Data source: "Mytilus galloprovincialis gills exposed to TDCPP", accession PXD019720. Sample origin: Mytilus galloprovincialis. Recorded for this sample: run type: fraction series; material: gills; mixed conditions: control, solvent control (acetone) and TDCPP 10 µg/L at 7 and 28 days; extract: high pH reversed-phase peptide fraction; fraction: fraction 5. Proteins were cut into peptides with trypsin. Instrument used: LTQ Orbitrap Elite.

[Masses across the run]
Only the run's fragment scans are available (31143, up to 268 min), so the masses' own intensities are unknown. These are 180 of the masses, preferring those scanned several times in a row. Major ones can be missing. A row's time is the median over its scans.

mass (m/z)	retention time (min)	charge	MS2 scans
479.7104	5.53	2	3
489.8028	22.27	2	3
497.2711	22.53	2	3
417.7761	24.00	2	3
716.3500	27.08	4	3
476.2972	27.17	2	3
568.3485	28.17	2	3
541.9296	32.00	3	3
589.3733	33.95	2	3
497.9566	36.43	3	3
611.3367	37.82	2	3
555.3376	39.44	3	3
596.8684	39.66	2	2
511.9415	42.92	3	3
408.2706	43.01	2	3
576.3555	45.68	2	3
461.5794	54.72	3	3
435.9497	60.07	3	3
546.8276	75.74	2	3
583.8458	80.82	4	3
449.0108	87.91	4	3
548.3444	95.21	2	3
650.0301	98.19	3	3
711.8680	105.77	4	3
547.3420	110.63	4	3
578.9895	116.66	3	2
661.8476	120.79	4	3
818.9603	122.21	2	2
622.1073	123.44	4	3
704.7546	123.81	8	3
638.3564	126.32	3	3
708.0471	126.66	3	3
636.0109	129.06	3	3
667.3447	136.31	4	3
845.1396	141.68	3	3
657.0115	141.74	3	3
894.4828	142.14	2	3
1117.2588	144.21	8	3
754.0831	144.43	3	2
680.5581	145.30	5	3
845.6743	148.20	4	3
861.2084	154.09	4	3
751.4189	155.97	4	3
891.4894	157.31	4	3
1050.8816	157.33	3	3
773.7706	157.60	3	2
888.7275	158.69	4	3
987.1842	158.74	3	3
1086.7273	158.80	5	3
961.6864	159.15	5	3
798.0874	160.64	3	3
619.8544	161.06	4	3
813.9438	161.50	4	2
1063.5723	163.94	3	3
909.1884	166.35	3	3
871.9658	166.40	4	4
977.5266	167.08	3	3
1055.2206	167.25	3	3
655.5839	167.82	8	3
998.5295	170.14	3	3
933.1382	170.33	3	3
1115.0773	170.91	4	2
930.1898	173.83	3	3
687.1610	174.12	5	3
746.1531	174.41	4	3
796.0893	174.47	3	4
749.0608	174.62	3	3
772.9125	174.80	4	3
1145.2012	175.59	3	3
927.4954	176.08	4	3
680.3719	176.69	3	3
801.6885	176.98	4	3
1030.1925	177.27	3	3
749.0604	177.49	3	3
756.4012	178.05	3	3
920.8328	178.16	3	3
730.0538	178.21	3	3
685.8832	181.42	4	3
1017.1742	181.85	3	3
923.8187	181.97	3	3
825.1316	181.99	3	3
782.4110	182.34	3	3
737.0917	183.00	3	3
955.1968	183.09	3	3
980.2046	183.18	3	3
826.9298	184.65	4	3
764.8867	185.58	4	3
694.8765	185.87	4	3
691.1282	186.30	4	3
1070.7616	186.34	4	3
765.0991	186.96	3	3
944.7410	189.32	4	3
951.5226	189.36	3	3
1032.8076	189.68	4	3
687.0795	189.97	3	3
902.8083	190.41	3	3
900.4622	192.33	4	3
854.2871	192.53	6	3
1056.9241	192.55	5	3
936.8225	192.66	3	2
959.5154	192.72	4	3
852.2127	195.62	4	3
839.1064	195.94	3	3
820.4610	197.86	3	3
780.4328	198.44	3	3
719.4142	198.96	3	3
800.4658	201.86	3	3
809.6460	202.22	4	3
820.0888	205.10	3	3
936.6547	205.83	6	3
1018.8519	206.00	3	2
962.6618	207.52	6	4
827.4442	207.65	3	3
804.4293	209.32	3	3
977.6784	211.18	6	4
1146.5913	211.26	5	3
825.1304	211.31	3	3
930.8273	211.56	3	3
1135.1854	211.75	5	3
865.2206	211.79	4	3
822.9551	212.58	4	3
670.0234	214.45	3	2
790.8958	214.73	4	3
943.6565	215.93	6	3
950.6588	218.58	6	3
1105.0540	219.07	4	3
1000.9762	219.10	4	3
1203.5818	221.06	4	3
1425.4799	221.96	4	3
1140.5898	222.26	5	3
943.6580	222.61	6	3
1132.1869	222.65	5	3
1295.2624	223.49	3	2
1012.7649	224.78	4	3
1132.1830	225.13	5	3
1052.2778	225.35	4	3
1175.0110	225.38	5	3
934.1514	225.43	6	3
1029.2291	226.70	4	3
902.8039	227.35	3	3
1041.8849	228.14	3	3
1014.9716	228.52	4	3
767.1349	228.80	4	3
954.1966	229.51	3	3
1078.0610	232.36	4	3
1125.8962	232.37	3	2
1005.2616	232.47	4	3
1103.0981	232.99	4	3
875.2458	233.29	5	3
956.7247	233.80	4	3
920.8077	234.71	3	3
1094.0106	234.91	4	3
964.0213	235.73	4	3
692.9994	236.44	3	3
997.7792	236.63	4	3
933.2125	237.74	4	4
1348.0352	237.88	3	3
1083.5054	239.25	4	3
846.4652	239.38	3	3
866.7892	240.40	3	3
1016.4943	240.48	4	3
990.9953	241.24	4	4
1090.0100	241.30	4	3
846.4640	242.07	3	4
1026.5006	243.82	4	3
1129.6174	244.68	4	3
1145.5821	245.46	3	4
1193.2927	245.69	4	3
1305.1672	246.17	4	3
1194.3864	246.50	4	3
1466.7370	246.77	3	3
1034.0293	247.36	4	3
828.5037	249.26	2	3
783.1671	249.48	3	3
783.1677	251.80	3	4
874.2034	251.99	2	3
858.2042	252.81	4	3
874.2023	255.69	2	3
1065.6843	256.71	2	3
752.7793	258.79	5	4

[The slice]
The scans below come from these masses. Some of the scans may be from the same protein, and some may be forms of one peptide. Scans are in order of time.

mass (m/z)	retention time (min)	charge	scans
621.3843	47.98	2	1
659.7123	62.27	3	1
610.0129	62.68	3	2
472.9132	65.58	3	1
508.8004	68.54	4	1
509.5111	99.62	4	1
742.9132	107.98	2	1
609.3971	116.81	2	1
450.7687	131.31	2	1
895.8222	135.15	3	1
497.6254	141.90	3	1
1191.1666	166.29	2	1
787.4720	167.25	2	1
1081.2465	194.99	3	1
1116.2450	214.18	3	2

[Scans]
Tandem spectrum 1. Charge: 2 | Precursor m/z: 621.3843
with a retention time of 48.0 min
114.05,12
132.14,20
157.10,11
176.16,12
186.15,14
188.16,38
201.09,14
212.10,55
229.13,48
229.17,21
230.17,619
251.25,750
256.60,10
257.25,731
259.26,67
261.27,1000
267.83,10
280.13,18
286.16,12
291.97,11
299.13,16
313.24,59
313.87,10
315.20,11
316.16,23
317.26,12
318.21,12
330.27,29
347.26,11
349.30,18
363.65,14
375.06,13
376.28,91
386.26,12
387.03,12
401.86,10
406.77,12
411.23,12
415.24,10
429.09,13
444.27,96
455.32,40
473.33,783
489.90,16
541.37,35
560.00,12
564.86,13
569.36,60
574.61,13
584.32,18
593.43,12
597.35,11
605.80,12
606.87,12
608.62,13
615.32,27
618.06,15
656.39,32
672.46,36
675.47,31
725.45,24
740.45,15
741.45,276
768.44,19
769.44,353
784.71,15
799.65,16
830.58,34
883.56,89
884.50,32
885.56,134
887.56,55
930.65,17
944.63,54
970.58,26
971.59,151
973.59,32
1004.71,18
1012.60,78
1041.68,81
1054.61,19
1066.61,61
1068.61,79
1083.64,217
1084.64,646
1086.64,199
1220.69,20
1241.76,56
Best match: [+42.0106]-ASPNK[+229.1629]PK[+229.1629]
Assignment confidence: 90%
Source protein: Prefoldin subunit 4 (MGAL_10B009946, A0A8B6GKW9)
Labelled peaks:
473.33 y2
230.17 tag ion
769.44 b5
741.45 a5
376.28 y1
1041.68 y5
1241.76 p
944.63 y4
455.32 y2-H2O
830.58 y3
280.13 b3-H2O
201.09 b2
564.86 y6²⁺
114.05 b1

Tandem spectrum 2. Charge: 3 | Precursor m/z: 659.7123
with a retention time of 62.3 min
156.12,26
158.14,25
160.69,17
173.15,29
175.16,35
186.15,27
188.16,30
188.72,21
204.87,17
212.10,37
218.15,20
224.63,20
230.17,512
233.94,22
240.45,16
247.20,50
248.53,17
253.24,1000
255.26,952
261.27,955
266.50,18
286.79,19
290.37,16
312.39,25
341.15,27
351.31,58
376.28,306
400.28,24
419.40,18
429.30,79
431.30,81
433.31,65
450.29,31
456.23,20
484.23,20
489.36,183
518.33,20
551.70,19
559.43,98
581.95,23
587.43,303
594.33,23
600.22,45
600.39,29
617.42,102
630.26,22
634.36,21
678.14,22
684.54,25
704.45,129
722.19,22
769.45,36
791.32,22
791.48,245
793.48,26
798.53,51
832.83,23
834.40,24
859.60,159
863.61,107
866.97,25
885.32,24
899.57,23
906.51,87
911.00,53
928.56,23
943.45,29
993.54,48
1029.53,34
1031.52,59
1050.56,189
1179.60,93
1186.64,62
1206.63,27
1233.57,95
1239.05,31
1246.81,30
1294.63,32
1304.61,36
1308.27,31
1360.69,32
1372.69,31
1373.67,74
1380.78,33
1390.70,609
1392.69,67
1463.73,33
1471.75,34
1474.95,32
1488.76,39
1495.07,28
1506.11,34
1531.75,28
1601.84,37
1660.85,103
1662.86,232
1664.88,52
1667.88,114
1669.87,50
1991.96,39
Best match: [+229.1629]-K[+229.1629]PNEGSDSSQLK[+229.1629]
Assignment confidence: 99%
Source protein: Plasminogen activator inhibitor 1 RNA-binding protein (MGAL_10B051678, A0A8B6ETX6)
Labelled peaks:
1390.70 y11
230.17 tag ion
376.28 y1
587.43 b1
791.48 y5
1050.56 y8
489.36 y2
704.45 y4
617.42 y3
559.43 a1
1179.60 y9
906.51 y6
1373.67 y11-NH3
1186.64 b7
798.53 b3
993.54 y7
600.22 int(PNEGSD)
1488.76 b10
1601.84 b11
1471.75 b10-NH3
1372.69 y11-H2O
600.39 y3-NH3
341.15 int(PNE)

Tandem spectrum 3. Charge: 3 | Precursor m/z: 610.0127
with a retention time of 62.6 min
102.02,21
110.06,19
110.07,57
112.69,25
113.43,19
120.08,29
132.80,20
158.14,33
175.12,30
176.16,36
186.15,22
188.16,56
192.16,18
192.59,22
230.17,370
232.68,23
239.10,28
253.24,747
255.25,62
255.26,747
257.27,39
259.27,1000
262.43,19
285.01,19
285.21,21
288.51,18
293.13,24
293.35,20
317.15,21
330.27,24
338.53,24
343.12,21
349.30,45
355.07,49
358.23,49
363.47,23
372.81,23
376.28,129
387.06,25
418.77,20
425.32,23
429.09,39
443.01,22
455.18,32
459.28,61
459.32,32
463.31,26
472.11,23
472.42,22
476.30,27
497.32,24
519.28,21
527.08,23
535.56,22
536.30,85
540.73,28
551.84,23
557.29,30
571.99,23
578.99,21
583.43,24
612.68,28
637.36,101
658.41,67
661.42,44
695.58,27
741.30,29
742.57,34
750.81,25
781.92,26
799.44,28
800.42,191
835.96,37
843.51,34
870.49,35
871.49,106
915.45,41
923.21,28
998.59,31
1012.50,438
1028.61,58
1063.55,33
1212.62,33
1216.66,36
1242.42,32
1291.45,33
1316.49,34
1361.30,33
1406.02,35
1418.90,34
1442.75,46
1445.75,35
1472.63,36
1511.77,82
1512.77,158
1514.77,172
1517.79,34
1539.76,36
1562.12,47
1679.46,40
Best match: [+229.1629]-QTK[+229.1629]PDYTC[+57.0215]K[+229.1629]
Assignment confidence: 99%
Source protein: Hydrocephalus-inducing protein (MGAL_10B001157, A0A8B6GDL3)
Labelled peaks:
1012.50 y6
230.17 tag ion
800.42 y4
376.28 y1
637.36 y3
536.30 y2
459.28 b2
1028.61 b5
358.23 b1
915.45 y5
519.28 y2-NH3

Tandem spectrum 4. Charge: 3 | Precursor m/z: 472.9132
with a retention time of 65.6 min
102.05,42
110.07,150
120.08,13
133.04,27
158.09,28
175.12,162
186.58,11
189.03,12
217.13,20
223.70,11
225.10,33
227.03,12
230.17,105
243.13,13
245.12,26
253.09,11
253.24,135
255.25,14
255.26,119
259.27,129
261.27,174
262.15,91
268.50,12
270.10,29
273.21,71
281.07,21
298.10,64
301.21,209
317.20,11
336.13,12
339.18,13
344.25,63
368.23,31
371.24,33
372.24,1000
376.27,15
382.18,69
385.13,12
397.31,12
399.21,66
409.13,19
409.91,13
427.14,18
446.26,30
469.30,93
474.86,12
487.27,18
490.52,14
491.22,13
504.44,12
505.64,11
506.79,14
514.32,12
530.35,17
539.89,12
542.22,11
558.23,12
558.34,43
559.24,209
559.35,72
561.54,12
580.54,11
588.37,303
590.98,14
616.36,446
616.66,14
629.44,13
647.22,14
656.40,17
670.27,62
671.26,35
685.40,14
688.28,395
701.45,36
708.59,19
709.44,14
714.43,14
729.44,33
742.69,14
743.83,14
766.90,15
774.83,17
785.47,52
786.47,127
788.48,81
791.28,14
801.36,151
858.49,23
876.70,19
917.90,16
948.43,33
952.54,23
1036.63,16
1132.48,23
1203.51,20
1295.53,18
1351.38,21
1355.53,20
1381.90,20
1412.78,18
Best match: [+229.1629]-AAPFIEC[+57.0215]HSR
Assignment confidence: 99%
Source protein: Collagen, type IV, alpha (MGAL_10B012425, A0A8B6CMT7)
Labelled peaks:
372.24 b2
616.36 b4
688.28 y5
588.37 a4
301.21 b1
559.24 y4
175.12 y1
801.36 y6
110.07 imm(H)
230.17 tag ion
469.30 b3
262.15 y2
273.21 a1
382.18 y3-NH3
399.21 y3
298.10 int(C[+57.0215]H)
344.25 a2
670.27 y5-H2O
102.05 imm(E)
701.45 a5
729.44 b5
225.10 int(HS)
948.43 y7
270.10 int(C[+57.0215]H-CO)
158.09 y1-NH3
133.04 imm(C(cam))
245.12 y2-NH3
858.49 b6
409.13 int(EC[+57.0215]H-H2O)
427.14 int(EC[+57.0215]H)
120.08 imm(F)
243.13 int(IE)
385.13 int(C[+57.0215]HS)
336.13 y5-NH3²⁺
542.22 y4-NH3

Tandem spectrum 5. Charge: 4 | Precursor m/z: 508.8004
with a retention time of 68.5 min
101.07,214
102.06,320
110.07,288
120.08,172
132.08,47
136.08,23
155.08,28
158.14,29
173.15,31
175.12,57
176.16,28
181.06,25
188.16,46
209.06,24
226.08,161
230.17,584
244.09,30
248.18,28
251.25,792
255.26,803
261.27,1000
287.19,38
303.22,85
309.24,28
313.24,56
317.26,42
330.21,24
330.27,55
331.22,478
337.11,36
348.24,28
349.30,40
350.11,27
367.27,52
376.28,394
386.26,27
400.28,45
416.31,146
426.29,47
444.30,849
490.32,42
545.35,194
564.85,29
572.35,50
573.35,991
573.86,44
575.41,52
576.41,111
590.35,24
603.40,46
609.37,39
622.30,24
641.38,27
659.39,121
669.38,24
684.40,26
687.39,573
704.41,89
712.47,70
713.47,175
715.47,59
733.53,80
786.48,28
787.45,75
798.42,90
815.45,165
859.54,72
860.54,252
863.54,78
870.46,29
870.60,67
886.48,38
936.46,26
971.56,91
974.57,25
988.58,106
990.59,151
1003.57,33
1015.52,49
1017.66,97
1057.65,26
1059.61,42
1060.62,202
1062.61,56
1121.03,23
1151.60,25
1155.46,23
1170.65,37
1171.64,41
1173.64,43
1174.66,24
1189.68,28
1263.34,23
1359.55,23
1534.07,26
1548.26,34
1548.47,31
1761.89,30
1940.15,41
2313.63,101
Best match: [+229.1629]-TIENQAEFHK[+229.1629]K[+229.1629]
Assignment confidence: 99%
Source protein: Prefoldin subunit 4 (MGAL_10B009946, A0A8B6GKW9)
Labelled peaks:
573.35 b3
444.30 b2
230.17 tag ion
687.39 b4
331.22 b1
376.28 y1
102.06 imm(E)
110.07 imm(H)
101.07 imm(Q)
545.35 a3
120.08 imm(F)
815.45 b5
226.08 int(EN-H2O)
416.31 a2
659.39 a4
1017.66 y4
798.42 b5-NH3
303.22 a1
733.53 y2
787.45 a5
870.60 y3
367.27 y2²⁺
1015.52 b7
426.29 b2-H2O
573.86 y5²⁺
609.37 y6²⁺
886.48 b6
244.09 int(EN)
564.85 y5-H2O²⁺
669.38 b4-H2O

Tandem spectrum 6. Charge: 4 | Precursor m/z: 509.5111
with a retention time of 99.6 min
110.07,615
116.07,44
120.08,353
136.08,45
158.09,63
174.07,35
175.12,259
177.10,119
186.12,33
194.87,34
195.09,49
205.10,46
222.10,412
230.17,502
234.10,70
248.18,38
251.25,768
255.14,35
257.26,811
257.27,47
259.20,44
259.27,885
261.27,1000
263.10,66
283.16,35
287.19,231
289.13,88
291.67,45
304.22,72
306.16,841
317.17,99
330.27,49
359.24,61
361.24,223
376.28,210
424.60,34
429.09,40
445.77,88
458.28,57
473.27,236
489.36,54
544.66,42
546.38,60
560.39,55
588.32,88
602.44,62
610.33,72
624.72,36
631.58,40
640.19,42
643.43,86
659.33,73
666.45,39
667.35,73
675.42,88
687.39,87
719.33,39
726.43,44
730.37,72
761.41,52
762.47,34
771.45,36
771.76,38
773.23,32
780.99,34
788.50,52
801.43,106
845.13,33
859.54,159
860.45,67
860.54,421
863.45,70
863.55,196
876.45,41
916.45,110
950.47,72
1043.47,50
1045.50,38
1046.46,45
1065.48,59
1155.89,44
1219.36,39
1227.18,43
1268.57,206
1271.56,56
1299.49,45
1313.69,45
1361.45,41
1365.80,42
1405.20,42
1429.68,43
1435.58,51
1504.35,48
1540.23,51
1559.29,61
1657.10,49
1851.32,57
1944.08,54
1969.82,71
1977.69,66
Best match: [+229.1629]-GWHGFDNVDK[+229.1629]DMR
Assignment confidence: 99%
Source protein: glycerophosphocholine cholinephosphodiesterase (MGAL_10B033497, A0A8B6FLB8)
Labelled peaks:
306.16 y2
110.07 imm(H)
230.17 tag ion
120.08 imm(F)
175.12 y1
473.27 b2
287.19 b1
588.32 int(DK[+229.1629]D)
289.13 y2-NH3
687.39 int(VDK[+229.1629]D)
667.35 b4
610.33 b3
158.09 y1-NH3
761.41 y4-NH3
259.20 a1
876.45 y5-NH3

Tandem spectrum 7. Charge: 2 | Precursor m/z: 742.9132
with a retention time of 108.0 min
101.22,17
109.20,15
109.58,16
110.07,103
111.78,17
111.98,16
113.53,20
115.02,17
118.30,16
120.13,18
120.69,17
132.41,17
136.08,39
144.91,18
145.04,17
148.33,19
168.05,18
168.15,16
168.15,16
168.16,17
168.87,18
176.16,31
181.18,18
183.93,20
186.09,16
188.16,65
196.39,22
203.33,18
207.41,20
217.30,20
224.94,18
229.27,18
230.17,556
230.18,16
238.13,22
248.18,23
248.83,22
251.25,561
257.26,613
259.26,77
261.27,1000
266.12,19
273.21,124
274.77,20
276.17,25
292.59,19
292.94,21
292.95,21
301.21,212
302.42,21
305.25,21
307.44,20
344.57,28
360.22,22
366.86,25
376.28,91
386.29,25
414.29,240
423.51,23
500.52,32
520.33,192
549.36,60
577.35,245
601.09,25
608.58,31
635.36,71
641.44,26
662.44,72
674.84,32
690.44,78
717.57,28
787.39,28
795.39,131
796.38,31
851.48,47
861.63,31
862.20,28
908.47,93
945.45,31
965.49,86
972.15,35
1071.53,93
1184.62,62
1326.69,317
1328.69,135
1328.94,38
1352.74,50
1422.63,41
Best match: [+229.1629]-ALYIC[+57.0215]DGSK[+229.1629]
Assignment confidence: 99%
Source protein: phosphoenolpyruvate carboxykinase (GTP) (MGAL_10B018446, A0A8B6CG53)
Labelled peaks:
230.17 tag ion
577.35 b3
414.29 b2
301.21 b1
520.33 y3
795.39 y5
273.21 a1
908.47 y6
1071.53 y7
376.28 y1
965.49 b6
690.44 b4
662.44 a4
635.36 y4
1184.62 y8
549.36 a3
136.08 imm(Y)
386.29 a2

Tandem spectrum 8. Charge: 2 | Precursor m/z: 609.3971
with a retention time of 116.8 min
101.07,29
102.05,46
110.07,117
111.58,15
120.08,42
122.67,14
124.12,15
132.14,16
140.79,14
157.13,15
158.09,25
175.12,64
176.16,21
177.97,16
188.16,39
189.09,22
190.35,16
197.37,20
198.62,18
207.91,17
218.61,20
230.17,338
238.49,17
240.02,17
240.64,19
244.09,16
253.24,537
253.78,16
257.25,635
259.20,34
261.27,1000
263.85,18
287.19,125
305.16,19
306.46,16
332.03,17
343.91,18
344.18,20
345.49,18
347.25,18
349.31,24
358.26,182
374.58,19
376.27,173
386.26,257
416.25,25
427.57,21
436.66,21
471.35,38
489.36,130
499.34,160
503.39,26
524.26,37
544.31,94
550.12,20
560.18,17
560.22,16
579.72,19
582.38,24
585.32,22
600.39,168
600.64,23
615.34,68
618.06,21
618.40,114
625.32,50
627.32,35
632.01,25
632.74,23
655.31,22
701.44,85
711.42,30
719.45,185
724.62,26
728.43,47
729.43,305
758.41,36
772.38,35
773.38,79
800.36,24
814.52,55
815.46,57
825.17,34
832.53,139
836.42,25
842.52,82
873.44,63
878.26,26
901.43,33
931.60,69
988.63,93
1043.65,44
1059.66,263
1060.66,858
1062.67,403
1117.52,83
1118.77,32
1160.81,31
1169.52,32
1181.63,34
Best match: [+229.1629]-GVLTELK[+229.1629]
Assignment confidence: 99%
Source protein: phosphoenolpyruvate carboxykinase (GTP) (MGAL_10B018446, A0A8B6CG53)
Labelled peaks:
230.17 tag ion
729.43 b5
386.26 b2
719.45 y4
358.26 a2
376.27 y1
600.39 b4
499.34 b3
832.53 y5
489.36 y2
287.19 b1
618.40 y3
701.44 y4-H2O
842.52 b6
931.60 y6
814.52 y5-H2O
102.05 imm(E)
471.35 a3
259.20 a1
711.42 b5-H2O
582.38 b4-H2O
344.18 int(LTE)

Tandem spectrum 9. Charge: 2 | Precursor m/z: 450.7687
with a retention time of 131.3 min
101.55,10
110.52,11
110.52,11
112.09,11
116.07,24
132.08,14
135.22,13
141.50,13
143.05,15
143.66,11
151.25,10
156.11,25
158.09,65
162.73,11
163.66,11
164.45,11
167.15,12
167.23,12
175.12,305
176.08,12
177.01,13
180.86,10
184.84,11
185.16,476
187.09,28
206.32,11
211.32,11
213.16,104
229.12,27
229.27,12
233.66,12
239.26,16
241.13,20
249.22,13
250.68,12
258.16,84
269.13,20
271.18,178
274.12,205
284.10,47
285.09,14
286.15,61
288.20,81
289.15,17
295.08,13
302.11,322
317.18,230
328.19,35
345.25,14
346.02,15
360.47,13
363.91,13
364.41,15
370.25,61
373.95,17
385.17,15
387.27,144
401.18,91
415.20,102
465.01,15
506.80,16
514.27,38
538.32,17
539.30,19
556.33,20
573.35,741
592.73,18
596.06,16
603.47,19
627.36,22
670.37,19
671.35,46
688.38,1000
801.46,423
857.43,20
Best match: VLDWVLR
Assignment confidence: 99%
Source protein: phosphoenolpyruvate carboxykinase (GTP) (MGAL_10B018446, A0A8B6CG53)
Labelled peaks:
688.38 y5
573.35 y4
185.16 a2
801.46 y6
302.11 int(DW)
175.12 y1
274.12 int(DW-CO)
271.18 y2-NH3
387.27 y3
213.16 b2
415.20 int(LDW)
401.18 int(DWV)
258.16 int(WV-CO)
288.20 y2
158.09 y1-NH3
370.25 y3-NH3
286.15 int(WV)
671.35 y5-NH3
514.27 b4
328.19 b3
229.12 int(LD)
556.33 y4-NH3
670.37 y5-H2O
112.09 imm(R-NH3)

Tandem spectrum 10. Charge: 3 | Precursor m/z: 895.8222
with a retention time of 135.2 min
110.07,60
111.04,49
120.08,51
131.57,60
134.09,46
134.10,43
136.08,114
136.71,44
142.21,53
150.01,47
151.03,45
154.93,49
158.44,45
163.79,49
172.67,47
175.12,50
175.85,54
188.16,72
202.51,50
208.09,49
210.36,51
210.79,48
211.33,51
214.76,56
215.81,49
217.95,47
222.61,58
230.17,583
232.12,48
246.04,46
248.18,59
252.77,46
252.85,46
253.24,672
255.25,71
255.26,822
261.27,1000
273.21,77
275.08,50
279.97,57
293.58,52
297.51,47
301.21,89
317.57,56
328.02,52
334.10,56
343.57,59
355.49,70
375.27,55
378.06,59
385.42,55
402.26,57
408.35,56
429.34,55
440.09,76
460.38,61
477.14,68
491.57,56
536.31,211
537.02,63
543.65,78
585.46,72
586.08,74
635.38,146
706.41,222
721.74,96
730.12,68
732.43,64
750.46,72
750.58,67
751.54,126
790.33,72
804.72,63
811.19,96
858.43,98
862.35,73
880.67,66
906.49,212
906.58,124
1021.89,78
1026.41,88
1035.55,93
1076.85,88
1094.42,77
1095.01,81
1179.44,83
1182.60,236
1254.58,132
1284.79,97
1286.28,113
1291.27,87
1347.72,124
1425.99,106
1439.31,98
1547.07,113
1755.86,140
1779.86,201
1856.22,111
Best match: [+229.1629]-ATFK[+229.1629]PENASVFEAEAVC[+57.0215]K[+229.1629]
Assignment confidence: 99%
Source protein: MSP domain-containing protein (MGAL_10B081579, A0A8B6GKV7)
Labelled peaks:
230.17 tag ion
1182.60 y8
706.41 y4
906.49 y6
536.31 y2
1779.86 y14
635.38 y3
906.58 b4
1035.55 y7
301.21 b1
273.21 a1
402.26 b2
120.08 imm(F)

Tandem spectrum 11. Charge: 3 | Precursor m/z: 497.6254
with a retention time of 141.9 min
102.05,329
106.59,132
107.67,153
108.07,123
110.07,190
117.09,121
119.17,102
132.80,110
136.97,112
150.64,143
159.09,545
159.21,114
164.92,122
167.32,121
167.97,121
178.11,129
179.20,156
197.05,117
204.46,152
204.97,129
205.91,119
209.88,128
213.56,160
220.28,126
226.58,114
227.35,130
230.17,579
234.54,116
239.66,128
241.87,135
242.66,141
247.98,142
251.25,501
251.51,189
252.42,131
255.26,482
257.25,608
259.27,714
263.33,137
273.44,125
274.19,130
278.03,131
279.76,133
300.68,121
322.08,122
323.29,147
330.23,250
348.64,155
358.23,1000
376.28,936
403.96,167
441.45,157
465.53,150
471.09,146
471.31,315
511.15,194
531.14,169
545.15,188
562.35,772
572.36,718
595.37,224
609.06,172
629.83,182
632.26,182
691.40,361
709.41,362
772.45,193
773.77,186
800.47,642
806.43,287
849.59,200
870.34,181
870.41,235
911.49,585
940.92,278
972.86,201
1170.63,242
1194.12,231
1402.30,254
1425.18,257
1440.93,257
Best match: [+229.1629]-QLTLDEWK[+229.1629]
Assignment confidence: 99%
Source protein: Plasminogen activator inhibitor 1 RNA-binding protein (MGAL_10B051678, A0A8B6ETX6)
Labelled peaks:
358.23 b1
376.28 y1
562.35 y2
572.36 b3
800.47 b5
230.17 tag ion
159.09 imm(W)
691.40 y3
102.05 imm(E)
471.31 b2
806.43 y4
330.23 a1

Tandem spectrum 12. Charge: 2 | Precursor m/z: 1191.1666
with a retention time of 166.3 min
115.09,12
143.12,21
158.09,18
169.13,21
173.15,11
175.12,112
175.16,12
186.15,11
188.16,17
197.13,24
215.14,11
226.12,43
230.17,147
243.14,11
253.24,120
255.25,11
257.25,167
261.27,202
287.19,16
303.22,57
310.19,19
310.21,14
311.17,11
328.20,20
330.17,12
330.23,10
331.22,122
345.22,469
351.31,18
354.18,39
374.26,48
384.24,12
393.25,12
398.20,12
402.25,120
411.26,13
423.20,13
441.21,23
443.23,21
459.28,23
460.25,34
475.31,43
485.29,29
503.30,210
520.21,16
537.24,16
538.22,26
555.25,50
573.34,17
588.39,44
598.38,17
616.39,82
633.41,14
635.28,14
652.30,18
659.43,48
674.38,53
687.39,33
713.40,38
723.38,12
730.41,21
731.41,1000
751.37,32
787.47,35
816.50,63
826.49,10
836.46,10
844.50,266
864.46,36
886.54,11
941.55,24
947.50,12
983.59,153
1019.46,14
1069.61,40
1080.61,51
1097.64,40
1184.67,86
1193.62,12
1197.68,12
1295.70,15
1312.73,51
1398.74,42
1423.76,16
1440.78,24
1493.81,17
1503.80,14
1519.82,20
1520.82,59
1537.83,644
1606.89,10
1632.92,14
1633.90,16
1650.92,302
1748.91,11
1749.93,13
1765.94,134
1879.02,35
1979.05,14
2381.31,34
Best match: [+229.1629]-TATIDIPQQSNPVITIDGIR
Assignment confidence: 99%
Source protein: Uncharacterized protein (MGAL_10B013252, A0A8B6GPB5)
Labelled peaks:
731.41 b5
1537.83 y14
345.22 y3
1650.92 y15
844.50 b6
503.30 b3
983.59 y9
230.17 tag ion
1765.94 y16
331.22 b1
402.25 b2
175.12 y1
1184.67 y11
616.39 b4
816.50 a6
1520.82 y14-NH3
303.22 a1
674.38 y6
1080.61 y10-NH3
1312.73 y12
555.25 int(PQQSN)
374.26 a2
588.39 a4
226.12 int(PQ)
475.31 a3
1398.74 b11
1069.61 b8
1097.64 y10
354.18 int(PQQ)
713.40 b5-H2O
1879.02 y17
787.47 y7
2381.31 p
460.25 y4
485.29 b3-H2O
941.55 b7
1440.78 y13
197.13 int(PV)
441.21 int(PQQS)
443.23 y4-NH3
169.13 int(PV-CO)
1519.82 y14-H2O
328.20 y3-NH3
158.09 y1-NH3
652.30 int(PQQSNP)
598.38 b4-H2O
573.34 y5
1423.76 y13-NH3
1633.90 y15-NH3
1295.70 y12-NH3
310.21 int(PVI)
1632.92 y15-H2O
1749.93 y16-NH3+i
411.26 int(PVIT)
384.24 b2-H2O
330.17 int(TID)
1197.68 b9
398.20 int(SNPV)
311.17 int(NPV)
886.54 y8
215.14 int(TI)
1748.91 y16-NH3
826.49 b6-H2O

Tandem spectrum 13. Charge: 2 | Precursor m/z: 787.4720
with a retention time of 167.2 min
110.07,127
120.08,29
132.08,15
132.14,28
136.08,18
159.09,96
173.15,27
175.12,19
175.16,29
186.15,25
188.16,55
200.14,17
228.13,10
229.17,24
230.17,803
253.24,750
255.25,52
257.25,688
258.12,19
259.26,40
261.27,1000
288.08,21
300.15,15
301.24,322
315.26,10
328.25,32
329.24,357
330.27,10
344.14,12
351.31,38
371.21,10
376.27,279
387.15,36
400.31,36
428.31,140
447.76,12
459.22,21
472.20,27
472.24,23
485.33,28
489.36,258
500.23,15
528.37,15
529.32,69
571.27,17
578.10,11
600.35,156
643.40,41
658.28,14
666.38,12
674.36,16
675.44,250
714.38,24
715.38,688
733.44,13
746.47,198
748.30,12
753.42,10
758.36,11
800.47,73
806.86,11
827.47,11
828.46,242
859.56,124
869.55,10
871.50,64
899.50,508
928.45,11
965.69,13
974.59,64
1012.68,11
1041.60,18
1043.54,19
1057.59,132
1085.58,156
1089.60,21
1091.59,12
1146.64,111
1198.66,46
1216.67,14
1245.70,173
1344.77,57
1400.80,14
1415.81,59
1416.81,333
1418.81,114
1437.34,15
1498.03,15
Best match: [+229.1629]-VVGDDIAWLK[+229.1629]
Assignment confidence: 99%
Source protein: phosphoenolpyruvate carboxykinase (GTP) (MGAL_10B018446, A0A8B6CG53)
Labelled peaks:
230.17 tag ion
715.38 b5
899.50 b7
329.24 b1
301.24 a1
376.27 y1
489.36 y2
675.44 y3
828.46 b6
746.47 y4
1245.70 y9
600.35 b4
1085.58 b8
428.31 b2
1057.59 a8
859.56 y5
1146.64 y8
159.09 imm(W)
800.47 a6
974.59 y6
871.50 a7
1198.66 b9
400.31 a2
387.15 int(VGDD)
485.33 b3
288.08 int(GDD)
1089.60 y7
258.12 int(AW)
300.15 int(DIA)
344.14 int(DDI)
371.21 int(IAW)

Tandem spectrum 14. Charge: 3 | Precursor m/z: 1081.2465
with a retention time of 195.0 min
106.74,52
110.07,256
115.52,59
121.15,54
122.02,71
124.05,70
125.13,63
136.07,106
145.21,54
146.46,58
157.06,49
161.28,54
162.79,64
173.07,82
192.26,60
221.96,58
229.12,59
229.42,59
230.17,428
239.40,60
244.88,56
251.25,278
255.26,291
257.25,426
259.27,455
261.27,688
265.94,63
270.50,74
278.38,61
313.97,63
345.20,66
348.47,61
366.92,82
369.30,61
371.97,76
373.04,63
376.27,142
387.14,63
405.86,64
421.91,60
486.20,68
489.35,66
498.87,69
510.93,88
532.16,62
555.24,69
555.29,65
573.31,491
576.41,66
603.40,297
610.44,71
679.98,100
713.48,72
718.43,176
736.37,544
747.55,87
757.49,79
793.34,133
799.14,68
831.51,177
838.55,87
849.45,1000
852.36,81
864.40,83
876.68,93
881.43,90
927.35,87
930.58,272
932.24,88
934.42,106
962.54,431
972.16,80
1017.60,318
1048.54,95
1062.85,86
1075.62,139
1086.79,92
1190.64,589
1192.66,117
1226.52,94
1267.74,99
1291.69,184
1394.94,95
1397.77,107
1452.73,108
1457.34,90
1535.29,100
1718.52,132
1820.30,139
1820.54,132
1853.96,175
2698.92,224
Best match: [+229.1629]-DIDYLIIDTPPGTSDEHLSVIDNLK[+229.1629]
Assignment confidence: 99%
Source protein: Cytosolic Fe-S cluster assembly factor NUBP2 homolog (MGAL_10B049070, A0A8B6G1H5)
Labelled peaks:
849.45 b5
1190.64 b8
736.37 b4
573.31 b3
962.54 b6
230.17 tag ion
1017.60 y7
603.40 y3
930.58 y6
110.07 imm(H)
1291.69 b9
831.51 y5
718.43 y4
1853.96 y15
376.27 y1
1075.62 b7
136.07 imm(Y)
1267.74 y9
555.24 int(PPGTSD)
489.35 y2
345.20 b1
555.29 b3-H2O
229.12 int(ID)

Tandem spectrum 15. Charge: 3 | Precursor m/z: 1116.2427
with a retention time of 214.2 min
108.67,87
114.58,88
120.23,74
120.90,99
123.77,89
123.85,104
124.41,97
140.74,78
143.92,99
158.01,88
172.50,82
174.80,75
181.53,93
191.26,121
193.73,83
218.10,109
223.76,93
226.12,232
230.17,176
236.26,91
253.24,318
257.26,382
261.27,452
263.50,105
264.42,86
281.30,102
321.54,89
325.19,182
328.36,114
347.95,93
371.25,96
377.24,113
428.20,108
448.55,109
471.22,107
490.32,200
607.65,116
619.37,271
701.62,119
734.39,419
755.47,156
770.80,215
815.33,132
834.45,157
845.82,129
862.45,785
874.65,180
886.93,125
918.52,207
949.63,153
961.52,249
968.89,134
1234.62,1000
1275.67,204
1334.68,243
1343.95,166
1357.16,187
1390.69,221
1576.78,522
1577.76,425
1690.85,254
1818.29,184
Best match: [+229.1629]-FLEDQVGTDVPQVIWDELDEQEK[+229.1629]R
Assignment confidence: 90%
Source protein: phosphoenolpyruvate carboxykinase (GTP) (MGAL_10B018446, A0A8B6CG53)
Labelled peaks:
1234.62 b9
862.45 b5
1576.78 y10
734.39 b4
619.37 b3
961.52 b6
1390.69 y9
918.52 y5
1275.67 y8
490.32 b2
325.19 int(VPQ)
230.17 tag ion
834.45 a5
377.24 b1

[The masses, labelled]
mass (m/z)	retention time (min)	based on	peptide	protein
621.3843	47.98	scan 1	[+42.0106]-ASPNK[+229.1629]PK[+229.1629]	Prefoldin subunit 4 (A0A8B6GKW9)
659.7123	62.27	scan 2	[+229.1629]-K[+229.1629]PNEGSDSSQLK[+229.1629]	Plasminogen activator inhibitor 1 RNA-binding protein (A0A8B6ETX6)
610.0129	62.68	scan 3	[+229.1629]-QTK[+229.1629]PDYTC[+57.0215]K[+229.1629]	Hydrocephalus-inducing protein (A0A8B6GDL3)
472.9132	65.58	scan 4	[+229.1629]-AAPFIEC[+57.0215]HSR	Collagen, type IV, alpha (A0A8B6CMT7)
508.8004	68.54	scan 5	[+229.1629]-TIENQAEFHK[+229.1629]K[+229.1629]	Prefoldin subunit 4 (A0A8B6GKW9)
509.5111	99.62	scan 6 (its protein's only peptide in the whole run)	[+229.1629]-GWHGFDNVDK[+229.1629]DMR	glycerophosphocholine cholinephosphodiesterase (A0A8B6FLB8) (rests on one peptide)
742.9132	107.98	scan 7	[+229.1629]-ALYIC[+57.0215]DGSK[+229.1629]	phosphoenolpyruvate carboxykinase (GTP) (A0A8B6CG53)
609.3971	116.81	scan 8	[+229.1629]-GVLTELK[+229.1629]	phosphoenolpyruvate carboxykinase (GTP) (A0A8B6CG53)
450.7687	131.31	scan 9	VLDWVLR	phosphoenolpyruvate carboxykinase (GTP) (A0A8B6CG53)
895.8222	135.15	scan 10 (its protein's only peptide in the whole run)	[+229.1629]-ATFK[+229.1629]PENASVFEAEAVC[+57.0215]K[+229.1629]	MSP domain-containing protein (A0A8B6GKV7) (rests on one peptide)
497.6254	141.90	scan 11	[+229.1629]-QLTLDEWK[+229.1629]	Plasminogen activator inhibitor 1 RNA-binding protein (A0A8B6ETX6)
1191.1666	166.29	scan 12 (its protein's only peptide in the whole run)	[+229.1629]-TATIDIPQQSNPVITIDGIR	Uncharacterized protein (A0A8B6GPB5) (rests on one peptide)
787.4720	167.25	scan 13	[+229.1629]-VVGDDIAWLK[+229.1629]	phosphoenolpyruvate carboxykinase (GTP) (A0A8B6CG53)
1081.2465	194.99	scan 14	[+229.1629]-DIDYLIIDTPPGTSDEHLSVIDNLK[+229.1629]	Cytosolic Fe-S cluster assembly factor NUBP2 homolog (A0A8B6G1H5)
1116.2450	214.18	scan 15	[+229.1629]-FLEDQVGTDVPQVIWDELDEQEK[+229.1629]R	phosphoenolpyruvate carboxykinase (GTP) (A0A8B6CG53)

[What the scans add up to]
- Scans 1 and 5: 2 peptides of Prefoldin subunit 4 (MGAL_10B009946, A0A8B6GKW9). These scans cover residues 2-8 and 73-83 of its 108 residues.
- Scans 2 and 11: 2 peptides of Plasminogen activator inhibitor 1 RNA-binding protein (MGAL_10B051678, A0A8B6ETX6). These scans cover residues 19-26 and 42-53 of its 148 residues.
- Scans 7, 8, 9, 13 and 15: 5 peptides of phosphoenolpyruvate carboxykinase (GTP) (MGAL_10B018446, A0A8B6CG53). These scans cover residues 63-71, 85-91, 330-339, 558-564 and 618-641 of its 646 residues.